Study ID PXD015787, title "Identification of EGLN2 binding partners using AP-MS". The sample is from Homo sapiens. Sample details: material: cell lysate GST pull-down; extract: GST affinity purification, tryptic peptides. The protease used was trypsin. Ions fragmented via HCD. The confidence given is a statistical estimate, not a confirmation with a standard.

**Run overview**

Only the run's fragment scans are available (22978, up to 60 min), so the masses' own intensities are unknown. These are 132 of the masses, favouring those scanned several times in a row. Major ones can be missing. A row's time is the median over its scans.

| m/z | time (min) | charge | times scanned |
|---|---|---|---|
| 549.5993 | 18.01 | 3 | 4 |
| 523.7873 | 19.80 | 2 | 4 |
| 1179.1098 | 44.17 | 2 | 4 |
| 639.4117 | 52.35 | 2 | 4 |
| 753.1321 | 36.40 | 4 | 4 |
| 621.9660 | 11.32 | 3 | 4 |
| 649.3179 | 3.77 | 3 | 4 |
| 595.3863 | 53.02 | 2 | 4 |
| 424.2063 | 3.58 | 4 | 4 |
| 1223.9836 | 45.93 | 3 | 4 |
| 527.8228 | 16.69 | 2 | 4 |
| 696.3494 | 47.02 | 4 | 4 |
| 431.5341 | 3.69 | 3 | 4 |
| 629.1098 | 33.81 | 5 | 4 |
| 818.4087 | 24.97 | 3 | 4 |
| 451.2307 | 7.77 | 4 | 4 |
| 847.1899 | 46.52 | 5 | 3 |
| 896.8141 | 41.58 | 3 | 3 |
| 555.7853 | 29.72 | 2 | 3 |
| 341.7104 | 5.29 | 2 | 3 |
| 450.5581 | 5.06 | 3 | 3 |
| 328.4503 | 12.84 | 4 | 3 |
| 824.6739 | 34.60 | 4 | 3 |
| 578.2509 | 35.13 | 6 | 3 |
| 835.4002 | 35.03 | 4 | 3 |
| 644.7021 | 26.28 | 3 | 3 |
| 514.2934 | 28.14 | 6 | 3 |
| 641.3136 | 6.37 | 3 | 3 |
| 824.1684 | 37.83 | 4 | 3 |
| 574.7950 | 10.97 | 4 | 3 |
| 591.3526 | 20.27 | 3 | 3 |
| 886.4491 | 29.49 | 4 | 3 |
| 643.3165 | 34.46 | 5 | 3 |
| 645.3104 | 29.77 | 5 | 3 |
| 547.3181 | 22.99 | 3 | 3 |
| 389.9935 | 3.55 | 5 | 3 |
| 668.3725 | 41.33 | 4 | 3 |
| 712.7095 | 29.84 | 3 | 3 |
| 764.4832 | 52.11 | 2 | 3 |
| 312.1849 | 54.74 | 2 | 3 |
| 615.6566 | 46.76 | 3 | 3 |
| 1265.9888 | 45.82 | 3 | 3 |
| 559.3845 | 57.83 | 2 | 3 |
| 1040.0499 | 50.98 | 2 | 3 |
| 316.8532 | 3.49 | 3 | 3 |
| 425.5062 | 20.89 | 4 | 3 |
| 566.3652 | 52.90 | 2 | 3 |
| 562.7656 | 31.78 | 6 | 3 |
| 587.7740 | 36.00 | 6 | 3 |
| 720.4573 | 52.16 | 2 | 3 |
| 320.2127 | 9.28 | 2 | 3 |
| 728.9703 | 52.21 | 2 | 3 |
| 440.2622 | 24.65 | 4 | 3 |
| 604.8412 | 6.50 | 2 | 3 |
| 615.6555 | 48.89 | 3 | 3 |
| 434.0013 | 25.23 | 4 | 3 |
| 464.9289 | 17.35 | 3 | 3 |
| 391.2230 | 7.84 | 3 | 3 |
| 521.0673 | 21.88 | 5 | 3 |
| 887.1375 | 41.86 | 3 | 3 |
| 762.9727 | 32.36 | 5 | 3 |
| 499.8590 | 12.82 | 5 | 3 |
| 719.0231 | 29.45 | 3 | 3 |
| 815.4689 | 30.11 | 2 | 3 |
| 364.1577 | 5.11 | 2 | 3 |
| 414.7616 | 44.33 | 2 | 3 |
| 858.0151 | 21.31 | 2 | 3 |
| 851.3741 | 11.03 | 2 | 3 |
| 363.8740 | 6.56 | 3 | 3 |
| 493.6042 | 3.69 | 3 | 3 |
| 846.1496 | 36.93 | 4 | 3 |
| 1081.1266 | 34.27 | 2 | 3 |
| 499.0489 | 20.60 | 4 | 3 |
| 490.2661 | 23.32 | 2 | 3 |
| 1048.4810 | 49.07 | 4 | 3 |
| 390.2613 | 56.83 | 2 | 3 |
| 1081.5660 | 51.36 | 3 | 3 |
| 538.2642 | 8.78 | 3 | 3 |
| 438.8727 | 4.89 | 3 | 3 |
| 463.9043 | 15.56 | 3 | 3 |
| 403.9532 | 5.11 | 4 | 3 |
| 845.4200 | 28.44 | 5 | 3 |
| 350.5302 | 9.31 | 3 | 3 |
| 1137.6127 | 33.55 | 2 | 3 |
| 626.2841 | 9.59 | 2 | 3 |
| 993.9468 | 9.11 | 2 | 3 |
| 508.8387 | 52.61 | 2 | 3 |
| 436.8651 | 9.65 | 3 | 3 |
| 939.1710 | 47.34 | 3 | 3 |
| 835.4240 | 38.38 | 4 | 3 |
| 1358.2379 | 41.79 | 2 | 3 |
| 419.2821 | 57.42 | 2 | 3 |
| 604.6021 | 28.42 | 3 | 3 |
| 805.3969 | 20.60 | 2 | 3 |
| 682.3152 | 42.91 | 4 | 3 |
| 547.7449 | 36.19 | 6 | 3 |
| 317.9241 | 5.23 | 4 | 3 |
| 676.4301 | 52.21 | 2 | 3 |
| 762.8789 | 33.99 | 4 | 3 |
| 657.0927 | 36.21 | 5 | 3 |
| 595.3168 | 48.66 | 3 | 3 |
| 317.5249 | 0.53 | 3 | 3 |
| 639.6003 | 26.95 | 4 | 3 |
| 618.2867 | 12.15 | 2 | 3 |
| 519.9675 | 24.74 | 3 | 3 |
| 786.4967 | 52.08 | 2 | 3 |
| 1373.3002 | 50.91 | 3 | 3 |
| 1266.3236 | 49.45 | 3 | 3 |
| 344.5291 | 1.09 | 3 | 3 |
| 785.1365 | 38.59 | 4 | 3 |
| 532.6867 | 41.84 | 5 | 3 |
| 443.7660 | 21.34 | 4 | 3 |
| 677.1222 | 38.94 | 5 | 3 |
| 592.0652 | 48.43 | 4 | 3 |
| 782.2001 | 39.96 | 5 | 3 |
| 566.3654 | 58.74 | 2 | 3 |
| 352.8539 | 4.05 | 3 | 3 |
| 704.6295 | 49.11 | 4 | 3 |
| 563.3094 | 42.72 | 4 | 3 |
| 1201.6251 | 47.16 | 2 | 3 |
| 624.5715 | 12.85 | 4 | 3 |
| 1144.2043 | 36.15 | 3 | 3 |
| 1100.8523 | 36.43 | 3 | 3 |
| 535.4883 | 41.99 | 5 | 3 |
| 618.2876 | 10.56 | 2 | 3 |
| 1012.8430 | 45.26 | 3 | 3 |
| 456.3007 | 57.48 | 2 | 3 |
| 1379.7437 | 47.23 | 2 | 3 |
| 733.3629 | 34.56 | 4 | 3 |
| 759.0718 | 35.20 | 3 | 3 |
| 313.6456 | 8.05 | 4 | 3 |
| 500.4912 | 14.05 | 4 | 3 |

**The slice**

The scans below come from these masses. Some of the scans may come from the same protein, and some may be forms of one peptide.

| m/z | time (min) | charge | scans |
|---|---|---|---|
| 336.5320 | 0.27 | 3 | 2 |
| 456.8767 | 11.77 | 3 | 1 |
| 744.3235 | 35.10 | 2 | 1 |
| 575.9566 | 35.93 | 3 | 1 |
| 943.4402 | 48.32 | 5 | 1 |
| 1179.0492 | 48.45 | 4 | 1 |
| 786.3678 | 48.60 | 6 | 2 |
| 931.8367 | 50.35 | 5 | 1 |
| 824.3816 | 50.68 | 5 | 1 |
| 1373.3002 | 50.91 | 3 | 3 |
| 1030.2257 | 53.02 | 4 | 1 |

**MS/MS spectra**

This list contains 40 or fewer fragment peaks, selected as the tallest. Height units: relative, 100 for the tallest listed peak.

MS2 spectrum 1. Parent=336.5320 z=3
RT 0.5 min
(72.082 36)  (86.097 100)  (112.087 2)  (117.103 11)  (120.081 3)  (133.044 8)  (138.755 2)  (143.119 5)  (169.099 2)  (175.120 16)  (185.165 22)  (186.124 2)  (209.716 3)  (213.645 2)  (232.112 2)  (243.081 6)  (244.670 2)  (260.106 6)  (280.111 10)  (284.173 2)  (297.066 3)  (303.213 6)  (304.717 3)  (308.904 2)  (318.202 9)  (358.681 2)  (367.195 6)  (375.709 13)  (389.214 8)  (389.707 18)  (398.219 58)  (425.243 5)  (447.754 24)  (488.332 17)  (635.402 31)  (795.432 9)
Best match: LVC[Carbamidomethyl]FK[Carbamidomethyl]KR
Confidence in the match: likely, 75%
Could also be: -
Protein: Glutathione S-transferase class-mu 26 kDa isozyme (P08515, Schistosoma japonicum), if the peptide is right
Labelled peaks:
(72.082 36)(imm. V)  (86.097 100)(imm. L/I)  (112.087 2)(imm. R-17)  (117.103 11)(n/a)  (120.081 3)(imm. F)  (133.044 8)(imm. C(cam))  (138.755 2)(n/a)  (143.119 5)(n/a)  (169.099 2)(n/a)  (175.120 16)(y1)  (185.165 22)(a2)  (186.124 2)(n/a)  (209.716 3)(n/a)  (213.645 2)(n/a)  (232.112 2)(internal VC[Carbamidomethyl]-28)  (243.081 6)(n/a)  (244.670 2)(y3^2)  (260.106 6)(internal VC[Carbamidomethyl])  (280.111 10)(n/a)  (284.173 2)(n/a)  (297.066 3)(n/a)  (303.213 6)(y2)  (304.717 3)(n/a)  (308.904 2)(n/a)  (318.202 9)(y4^2)  (358.681 2)(n/a)  (367.195 6)(n/a)  (375.709 13)(n/a)  (389.214 8)(n/a)  (389.707 18)(y5-17^2)  (398.219 58)(y5^2)  (425.243 5)(n/a)  (447.754 24)(y6^2)  (488.332 17)(y3)  (635.402 31)(y4)  (795.432 9)(y5)

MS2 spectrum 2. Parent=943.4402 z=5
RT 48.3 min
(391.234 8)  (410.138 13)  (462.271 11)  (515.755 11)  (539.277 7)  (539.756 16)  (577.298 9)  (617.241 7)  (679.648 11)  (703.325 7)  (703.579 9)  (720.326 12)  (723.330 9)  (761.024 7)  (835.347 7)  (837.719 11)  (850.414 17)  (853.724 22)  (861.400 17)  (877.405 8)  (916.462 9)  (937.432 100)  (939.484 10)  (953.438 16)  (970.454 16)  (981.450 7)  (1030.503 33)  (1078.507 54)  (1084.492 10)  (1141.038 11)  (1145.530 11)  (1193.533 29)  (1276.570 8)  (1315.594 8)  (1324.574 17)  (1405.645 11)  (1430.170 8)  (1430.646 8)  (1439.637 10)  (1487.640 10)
Best match: no reliable match

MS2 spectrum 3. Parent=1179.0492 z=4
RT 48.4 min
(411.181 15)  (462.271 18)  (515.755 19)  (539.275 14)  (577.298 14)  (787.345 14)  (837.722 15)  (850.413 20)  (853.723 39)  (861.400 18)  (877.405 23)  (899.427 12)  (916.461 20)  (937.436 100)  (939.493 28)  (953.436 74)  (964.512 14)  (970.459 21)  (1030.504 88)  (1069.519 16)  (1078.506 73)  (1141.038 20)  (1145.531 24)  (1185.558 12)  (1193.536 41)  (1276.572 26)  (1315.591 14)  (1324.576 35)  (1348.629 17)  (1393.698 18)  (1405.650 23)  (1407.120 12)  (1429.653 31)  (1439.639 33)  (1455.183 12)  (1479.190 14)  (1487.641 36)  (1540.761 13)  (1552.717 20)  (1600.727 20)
Best match: no confident match

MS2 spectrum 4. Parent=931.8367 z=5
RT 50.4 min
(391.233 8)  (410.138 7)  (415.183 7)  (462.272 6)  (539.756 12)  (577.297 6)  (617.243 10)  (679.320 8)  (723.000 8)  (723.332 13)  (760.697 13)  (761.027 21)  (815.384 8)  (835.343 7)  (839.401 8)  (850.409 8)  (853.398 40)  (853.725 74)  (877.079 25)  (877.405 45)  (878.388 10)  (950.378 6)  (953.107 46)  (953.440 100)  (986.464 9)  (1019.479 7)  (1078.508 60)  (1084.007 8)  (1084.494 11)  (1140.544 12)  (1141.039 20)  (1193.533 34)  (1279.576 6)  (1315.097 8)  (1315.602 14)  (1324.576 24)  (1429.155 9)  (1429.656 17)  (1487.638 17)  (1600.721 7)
Best match: LC[Carbamidomethyl]HKTYLNGDHVTHPDFMLYDALDVVLYMDPMC[Carbamidomethyl]LDAFPK
Confidence in the match: probable, 90%
Could also be: -
Protein: Glutathione S-transferase class-mu 26 kDa isozyme (P08515, Schistosoma japonicum)
Labelled peaks:
(391.233 8)(y3)  (410.138 7)(internal YMD)  (415.183 7)(internal DALD)  (462.272 6)(y4)  (539.756 12)(y9^2)  (577.297 6)(y5)  (617.243 10)(internal PMC[Carbamidomethyl]LD)  (679.320 8)(b17^3)  (723.000 8)(b18^3)  (723.332 13)(b18^3 13C)  (760.697 13)(b19^3)  (761.027 21)(b19^3 13C)  (815.384 8)(n/a)  (835.343 7)(n/a)  (839.401 8)(n/a)  (850.409 8)(y7)  (853.398 40)(b21^3)  (853.725 74)(b21^3 13C)  (877.079 25)(b22^3)  (877.405 45)(n/a)  (878.388 10)(n/a)  (950.378 6)(n/a)  (953.107 46)(b24^3)  (953.440 100)(b24^3 13C)  (986.464 9)(n/a)  (1019.479 7)(n/a)  (1078.508 60)(y9)  (1084.007 8)(b18^2)  (1084.494 11)(n/a)  (1140.544 12)(b19^2)  (1141.039 20)(b19^2 13C)  (1193.533 34)(y10)  (1279.576 6)(b21^2)  (1315.097 8)(b22^2)  (1315.602 14)(b22^2 13C)  (1324.576 24)(y11)  (1429.155 9)(b24^2)  (1429.656 17)(b24^2 13C)  (1487.638 17)(y12)  (1600.721 7)(y13)

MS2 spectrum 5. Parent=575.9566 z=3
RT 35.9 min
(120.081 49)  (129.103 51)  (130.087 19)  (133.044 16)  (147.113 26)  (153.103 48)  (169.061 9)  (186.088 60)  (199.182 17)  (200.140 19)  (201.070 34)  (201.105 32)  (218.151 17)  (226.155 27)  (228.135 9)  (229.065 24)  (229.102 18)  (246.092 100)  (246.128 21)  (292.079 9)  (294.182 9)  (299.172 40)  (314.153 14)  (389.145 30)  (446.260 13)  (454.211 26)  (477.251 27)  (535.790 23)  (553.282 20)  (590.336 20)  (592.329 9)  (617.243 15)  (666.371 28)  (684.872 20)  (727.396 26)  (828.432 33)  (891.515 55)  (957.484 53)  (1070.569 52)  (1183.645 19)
Best match: PMC[Carbamidomethyl]LDAFPKLVC[Carbamidomethyl]FK
Confidence in the match: confident, 99%
Could also be: -
Protein: Glutathione S-transferase class-mu 26 kDa isozyme (P08515, Schistosoma japonicum)
Labelled peaks:
(120.081 49)(imm. F)  (129.103 51)(y1-18)  (130.087 19)(y1-17)  (133.044 16)(imm. C(cam))  (147.113 26)(y1)  (153.103 48)(n/a)  (169.061 9)(n/a)  (186.088 60)(n/a)  (199.182 17)(n/a)  (200.140 19)(n/a)  (201.070 34)(n/a)  (201.105 32)(a2)  (218.151 17)(n/a)  (226.155 27)(n/a)  (228.135 9)(n/a)  (229.065 24)(n/a)  (229.102 18)(b2)  (246.092 100)(n/a)  (246.128 21)(n/a)  (292.079 9)(n/a)  (294.182 9)(y2)  (299.172 40)(n/a)  (314.153 14)(n/a)  (389.145 30)(n/a)  (446.260 13)(y7^2)  (454.211 26)(y3)  (477.251 27)(n/a)  (535.790 23)(n/a)  (553.282 20)(y4)  (590.336 20)(n/a)  (592.329 9)(n/a)  (617.243 15)(b5)  (666.371 28)(y5)  (684.872 20)(n/a)  (727.396 26)(n/a)  (828.432 33)(n/a)  (891.515 55)(y7)  (957.484 53)(n/a)  (1070.569 52)(n/a)  (1183.645 19)(n/a)

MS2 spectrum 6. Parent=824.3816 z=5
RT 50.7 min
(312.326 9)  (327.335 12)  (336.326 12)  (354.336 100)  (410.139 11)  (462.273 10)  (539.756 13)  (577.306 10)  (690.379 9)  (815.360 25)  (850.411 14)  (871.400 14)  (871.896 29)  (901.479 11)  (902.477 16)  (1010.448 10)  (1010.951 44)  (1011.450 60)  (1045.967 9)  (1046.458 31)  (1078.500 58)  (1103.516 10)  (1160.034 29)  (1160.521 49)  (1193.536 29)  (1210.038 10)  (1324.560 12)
Against scan 4, this peptide measures about 537.28 Da lighter. Recurring here: scan 4's y4, y5, y7, y9, y9^2, y10 and y11. Shifted by that mass, divided by the ion's charge: scan 4's b18^2 to 815.360 (b14^2 here), b19^2 to 871.896 (b15^2 here), b21^2 to 1010.951 (b17^2 here), b22^2 to 1046.458 (b18^2 here), b24^2 to 1160.521 (b20^2 here).
Best match: TYLN[Deamidated]GDHVTHPDFMLYDALDVVLYMDPMC[Carbamidomethyl]LDAFPK
Confidence in the match: likely, 70%
Could also be: -
Protein: Glutathione S-transferase class-mu 26 kDa isozyme (P08515, Schistosoma japonicum), if the peptide is right
Labelled peaks:
(312.326 9)(n/a)  (327.335 12)(n/a)  (336.326 12)(n/a)  (354.336 100)(n/a)  (410.139 11)(internal YMD)  (462.273 10)(y4)  (539.756 13)(y9^2)  (577.306 10)(y5)  (690.379 9)(y6)  (815.360 25)(b14^2)  (850.411 14)(y7)  (871.400 14)(n/a)  (871.896 29)(b15^2)  (901.479 11)(n/a)  (902.477 16)(n/a)  (1010.448 10)(n/a)  (1010.951 44)(b17^2)  (1011.450 60)(b17^2 13C)  (1045.967 9)(n/a)  (1046.458 31)(b18^2)  (1078.500 58)(y9)  (1103.516 10)(n/a)  (1160.034 29)(n/a)  (1160.521 49)(b20^2)  (1193.536 29)(y10)  (1210.038 10)(b21^2)  (1324.560 12)(y11)

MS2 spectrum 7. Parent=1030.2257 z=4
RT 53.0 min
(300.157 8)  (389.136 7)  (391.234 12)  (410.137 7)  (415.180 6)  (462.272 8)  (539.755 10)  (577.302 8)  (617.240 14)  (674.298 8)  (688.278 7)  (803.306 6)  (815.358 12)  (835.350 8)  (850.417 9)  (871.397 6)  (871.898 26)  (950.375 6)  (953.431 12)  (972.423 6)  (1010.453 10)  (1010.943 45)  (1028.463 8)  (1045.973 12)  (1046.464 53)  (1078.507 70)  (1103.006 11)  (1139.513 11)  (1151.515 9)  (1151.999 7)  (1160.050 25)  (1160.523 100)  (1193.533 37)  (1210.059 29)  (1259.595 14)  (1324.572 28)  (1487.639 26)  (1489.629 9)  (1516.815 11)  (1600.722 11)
Against scan 4, this peptide measures about 537.27 Da lighter. Shared peaks include scan 4's y5, y7, y9, y9^2, y10, y11, y12 and y13. Shifted by that mass, divided by the ion's charge: that scan's b18^2 to 815.358 (b14^2 here), b19^2 to 871.898 (b15^2 here), b21^2 to 1010.943 (b17^2 here), b21^3 to 674.298 (b17^3 here), b22^2 to 1046.464 (b18^2 here).
Best match: TYLN[Deamidated]GDHVTHPDFMLYDALDVVLYMDPMC[Carbamidomethyl]LDAFPK
Confidence in the match: likely, 80%
Could also be: -
Protein: Glutathione S-transferase class-mu 26 kDa isozyme (P08515, Schistosoma japonicum), if the peptide is right
Labelled peaks:
(300.157 8)(internal DAL)  (389.136 7)(n/a)  (391.234 12)(y3)  (410.137 7)(internal YMD)  (415.180 6)(n/a)  (462.272 8)(y4)  (539.755 10)(y9^2)  (577.302 8)(y5)  (617.240 14)(internal PMC[Carbamidomethyl]LD)  (674.298 8)(b17^3)  (688.278 7)(internal PMC[Carbamidomethyl]LDA)  (803.306 6)(n/a)  (815.358 12)(b14^2)  (835.350 8)(n/a)  (850.417 9)(y7)  (871.397 6)(n/a)  (871.898 26)(b15^2)  (950.375 6)(n/a)  (953.431 12)(b16^2)  (972.423 6)(n/a)  (1010.453 10)(n/a)  (1010.943 45)(b17^2)  (1028.463 8)(n/a)  (1045.973 12)(n/a)  (1046.464 53)(b18^2)  (1078.507 70)(y9)  (1103.006 11)(b19^2)  (1139.513 11)(b10)  (1151.515 9)(b20-18^2)  (1151.999 7)(b20-17^2)  (1160.050 25)(n/a)  (1160.523 100)(b20^2)  (1193.533 37)(y10)  (1210.059 29)(b21^2)  (1259.595 14)(b22^2)  (1324.572 28)(y11)  (1487.639 26)(y12)  (1489.629 9)(n/a)  (1516.815 11)(n/a)  (1600.722 11)(y13)

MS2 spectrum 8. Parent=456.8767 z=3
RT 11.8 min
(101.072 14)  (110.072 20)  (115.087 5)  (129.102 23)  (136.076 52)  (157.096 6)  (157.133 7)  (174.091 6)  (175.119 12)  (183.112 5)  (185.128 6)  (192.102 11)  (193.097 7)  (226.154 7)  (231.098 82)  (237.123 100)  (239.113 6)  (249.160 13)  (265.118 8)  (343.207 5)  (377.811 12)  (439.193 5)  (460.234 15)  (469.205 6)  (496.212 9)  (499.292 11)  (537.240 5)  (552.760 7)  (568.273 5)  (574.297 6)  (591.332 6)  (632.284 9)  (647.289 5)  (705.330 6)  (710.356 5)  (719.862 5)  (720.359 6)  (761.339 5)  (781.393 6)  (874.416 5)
Best match: TYLNGDHVTHPD
Confidence in the match: confident, 99%
Could also be: -
Protein: Glutathione S-transferase class-mu 26 kDa isozyme (P08515, Schistosoma japonicum)
Labelled peaks:
(101.072 14)(n/a)  (110.072 20)(imm. H)  (115.087 5)(n/a)  (129.102 23)(n/a)  (136.076 52)(imm. Y)  (157.096 6)(n/a)  (157.133 7)(n/a)  (174.091 6)(n/a)  (175.119 12)(n/a)  (183.112 5)(n/a)  (185.128 6)(n/a)  (192.102 11)(n/a)  (193.097 7)(n/a)  (226.154 7)(n/a)  (231.098 82)(y2)  (237.123 100)(a2)  (239.113 6)(internal TH)  (249.160 13)(n/a)  (265.118 8)(b2)  (343.207 5)(n/a)  (377.811 12)(n/a)  (439.193 5)(y8^2)  (460.234 15)(n/a)  (469.205 6)(y4)  (496.212 9)(y9^2)  (499.292 11)(n/a)  (537.240 5)(n/a)  (552.760 7)(y10^2)  (568.273 5)(y5)  (574.297 6)(n/a)  (591.332 6)(n/a)  (632.284 9)(n/a)  (647.289 5)(n/a)  (705.330 6)(y6)  (710.356 5)(n/a)  (719.862 5)(n/a)  (720.359 6)(n/a)  (761.339 5)(n/a)  (781.393 6)(n/a)  (874.416 5)(n/a)

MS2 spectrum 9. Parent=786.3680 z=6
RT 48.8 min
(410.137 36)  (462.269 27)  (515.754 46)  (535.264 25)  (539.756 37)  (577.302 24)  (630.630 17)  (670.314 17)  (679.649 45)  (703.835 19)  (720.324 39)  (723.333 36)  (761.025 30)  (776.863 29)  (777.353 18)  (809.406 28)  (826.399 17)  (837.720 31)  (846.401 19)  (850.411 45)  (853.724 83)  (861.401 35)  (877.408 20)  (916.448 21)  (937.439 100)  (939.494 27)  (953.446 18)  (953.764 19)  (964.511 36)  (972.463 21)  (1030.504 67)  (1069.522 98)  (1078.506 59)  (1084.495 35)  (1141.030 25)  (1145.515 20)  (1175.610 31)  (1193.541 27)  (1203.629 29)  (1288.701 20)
Best match: unknown

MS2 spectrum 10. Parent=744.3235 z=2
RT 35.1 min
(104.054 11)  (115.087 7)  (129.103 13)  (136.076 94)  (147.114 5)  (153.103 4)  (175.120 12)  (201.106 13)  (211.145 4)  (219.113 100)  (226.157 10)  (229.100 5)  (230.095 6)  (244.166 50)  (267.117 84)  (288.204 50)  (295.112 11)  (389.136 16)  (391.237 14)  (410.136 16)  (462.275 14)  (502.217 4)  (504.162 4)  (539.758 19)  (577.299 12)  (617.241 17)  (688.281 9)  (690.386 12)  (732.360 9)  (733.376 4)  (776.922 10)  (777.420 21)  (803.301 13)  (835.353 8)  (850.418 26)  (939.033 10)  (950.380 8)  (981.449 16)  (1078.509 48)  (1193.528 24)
Relative to scan 4, this peptide measures about 3167.51 Da lighter. Shared peaks include that scan's y3, y4, y5, y7, y9, y9^2 and y10.
Best match: YMDPMC[Carbamidomethyl]LDAFPK
Confidence in the match: confident, 99%
Could also be: -
Protein: Glutathione S-transferase class-mu 26 kDa isozyme (P08515, Schistosoma japonicum)
Labelled peaks:
(104.054 11)(imm. M)  (115.087 7)(n/a)  (129.103 13)(y1-18)  (136.076 94)(imm. Y)  (147.114 5)(y1)  (153.103 4)(n/a)  (175.120 12)(n/a)  (201.106 13)(internal PM-28)  (211.145 4)(n/a)  (219.113 100)(internal AF)  (226.157 10)(y2-18)  (229.100 5)(internal PM)  (230.095 6)(n/a)  (244.166 50)(y2)  (267.117 84)(a2)  (288.204 50)(n/a)  (295.112 11)(b2)  (389.136 16)(n/a)  (391.237 14)(y3)  (410.136 16)(b3)  (462.275 14)(y4)  (502.217 4)(internal PMC[Carbamidomethyl]L)  (504.162 4)(internal DPMC[Carbamidomethyl])  (539.758 19)(y9^2)  (577.299 12)(y5)  (617.241 17)(internal PMC[Carbamidomethyl]LD)  (688.281 9)(internal PMC[Carbamidomethyl]LDA)  (690.386 12)(y6)  (732.360 9)(n/a)  (733.376 4)(n/a)  (776.922 10)(n/a)  (777.420 21)(n/a)  (803.301 13)(n/a)  (835.353 8)(n/a)  (850.418 26)(y7)  (939.033 10)(n/a)  (950.380 8)(n/a)  (981.449 16)(y8)  (1078.509 48)(y9)  (1193.528 24)(y10)

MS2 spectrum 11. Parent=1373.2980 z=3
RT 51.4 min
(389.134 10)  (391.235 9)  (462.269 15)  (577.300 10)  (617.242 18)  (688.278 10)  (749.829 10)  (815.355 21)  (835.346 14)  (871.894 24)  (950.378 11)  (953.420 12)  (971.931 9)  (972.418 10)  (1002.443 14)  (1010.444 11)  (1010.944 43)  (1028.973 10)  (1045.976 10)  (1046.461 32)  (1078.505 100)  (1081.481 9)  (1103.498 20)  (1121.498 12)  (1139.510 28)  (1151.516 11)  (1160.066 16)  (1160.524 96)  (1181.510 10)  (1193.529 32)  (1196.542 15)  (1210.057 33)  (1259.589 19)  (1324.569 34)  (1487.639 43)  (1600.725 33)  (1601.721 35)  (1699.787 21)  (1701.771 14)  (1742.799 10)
Compared with scan 4, the neutral mass is about 537.27 Da lighter. Shared peaks include scan 4's y3, y4, y5, y9, y10, y11, y12 and y13. Shifted by that mass, divided by the ion's charge: that scan's b18^2 to 815.355 (b14^2 here), b19^2 to 871.894 (b15^2 here), b21^2 to 1010.944 (b17^2 here), b22^2 to 1046.461 (b18^2 here), b24^2 to 1160.524 (b20^2 here).
Best match: TYLN[Deamidated]GDHVTHPDFMLYDALDVVLYMDPMC[Carbamidomethyl]LDAFPK
Confidence in the match: probable, 85%
Could also be: -
Protein: Glutathione S-transferase class-mu 26 kDa isozyme (P08515, Schistosoma japonicum)
Labelled peaks:
(389.134 10)(internal PMC[Carbamidomethyl])  (391.235 9)(y3)  (462.269 15)(y4)  (577.300 10)(y5)  (617.242 18)(internal PMC[Carbamidomethyl]LD)  (688.278 10)(internal PMC[Carbamidomethyl]LDA)  (749.829 10)(b13^2)  (815.355 21)(b14^2)  (835.346 14)(n/a)  (871.894 24)(b15^2)  (950.378 11)(n/a)  (953.420 12)(b16^2)  (971.931 9)(n/a)  (972.418 10)(n/a)  (1002.443 14)(b9)  (1010.444 11)(n/a)  (1010.944 43)(b17^2)  (1028.973 10)(n/a)  (1045.976 10)(n/a)  (1046.461 32)(b18^2)  (1078.505 100)(y9)  (1081.481 9)(n/a)  (1103.498 20)(n/a)  (1121.498 12)(b10-18)  (1139.510 28)(b10)  (1151.516 11)(b20-18^2)  (1160.066 16)(n/a)  (1160.524 96)(b20^2)  (1181.510 10)(n/a)  (1193.529 32)(y10)  (1196.542 15)(n/a)  (1210.057 33)(b21^2)  (1259.589 19)(b22^2)  (1324.569 34)(y11)  (1487.639 43)(y12)  (1600.725 33)(y13)  (1601.721 35)(y13 13C)  (1699.787 21)(y14)  (1701.771 14)(n/a)  (1742.799 10)(b15)

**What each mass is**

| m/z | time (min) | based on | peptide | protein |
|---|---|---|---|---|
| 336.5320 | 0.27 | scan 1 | LVC[Carbamidomethyl]FK[Carbamidomethyl]KR (uncertain) | Glutathione S-transferase class-mu 26 kDa isozyme (P08515), if the peptide is right |
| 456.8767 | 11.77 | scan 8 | TYLNGDHVTHPD | Glutathione S-transferase class-mu 26 kDa isozyme (P08515) |
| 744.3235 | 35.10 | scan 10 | YMDPMC[Carbamidomethyl]LDAFPK | Glutathione S-transferase class-mu 26 kDa isozyme (P08515) |
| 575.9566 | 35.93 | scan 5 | PMC[Carbamidomethyl]LDAFPKLVC[Carbamidomethyl]FK | Glutathione S-transferase class-mu 26 kDa isozyme (P08515) |
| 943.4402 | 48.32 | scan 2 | unknown | - |
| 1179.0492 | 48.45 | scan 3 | unknown | - |
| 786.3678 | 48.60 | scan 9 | unknown | - |
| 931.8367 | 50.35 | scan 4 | LC[Carbamidomethyl]HKTYLNGDHVTHPDFMLYDALDVVLYMDPMC[Carbamidomethyl]LDAFPK | Glutathione S-transferase class-mu 26 kDa isozyme (P08515) |
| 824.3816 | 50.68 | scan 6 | TYLN[Deamidated]GDHVTHPDFMLYDALDVVLYMDPMC[Carbamidomethyl]LDAFPK (uncertain) | Glutathione S-transferase class-mu 26 kDa isozyme (P08515), if the peptide is right |
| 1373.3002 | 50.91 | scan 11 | TYLN[Deamidated]GDHVTHPDFMLYDALDVVLYMDPMC[Carbamidomethyl]LDAFPK | Glutathione S-transferase class-mu 26 kDa isozyme (P08515) |
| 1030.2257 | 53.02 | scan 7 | TYLN[Deamidated]GDHVTHPDFMLYDALDVVLYMDPMC[Carbamidomethyl]LDAFPK (uncertain) | Glutathione S-transferase class-mu 26 kDa isozyme (P08515), if the peptide is right |

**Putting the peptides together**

- Scans 4, 5, 8, 10 and 11: 5 peptides of Glutathione S-transferase class-mu 26 kDa isozyme (P08515, Schistosoma japonicum). These scans cover residues 137-180 of its 218 residues. Scans 1, 6 and 7 may belong here too.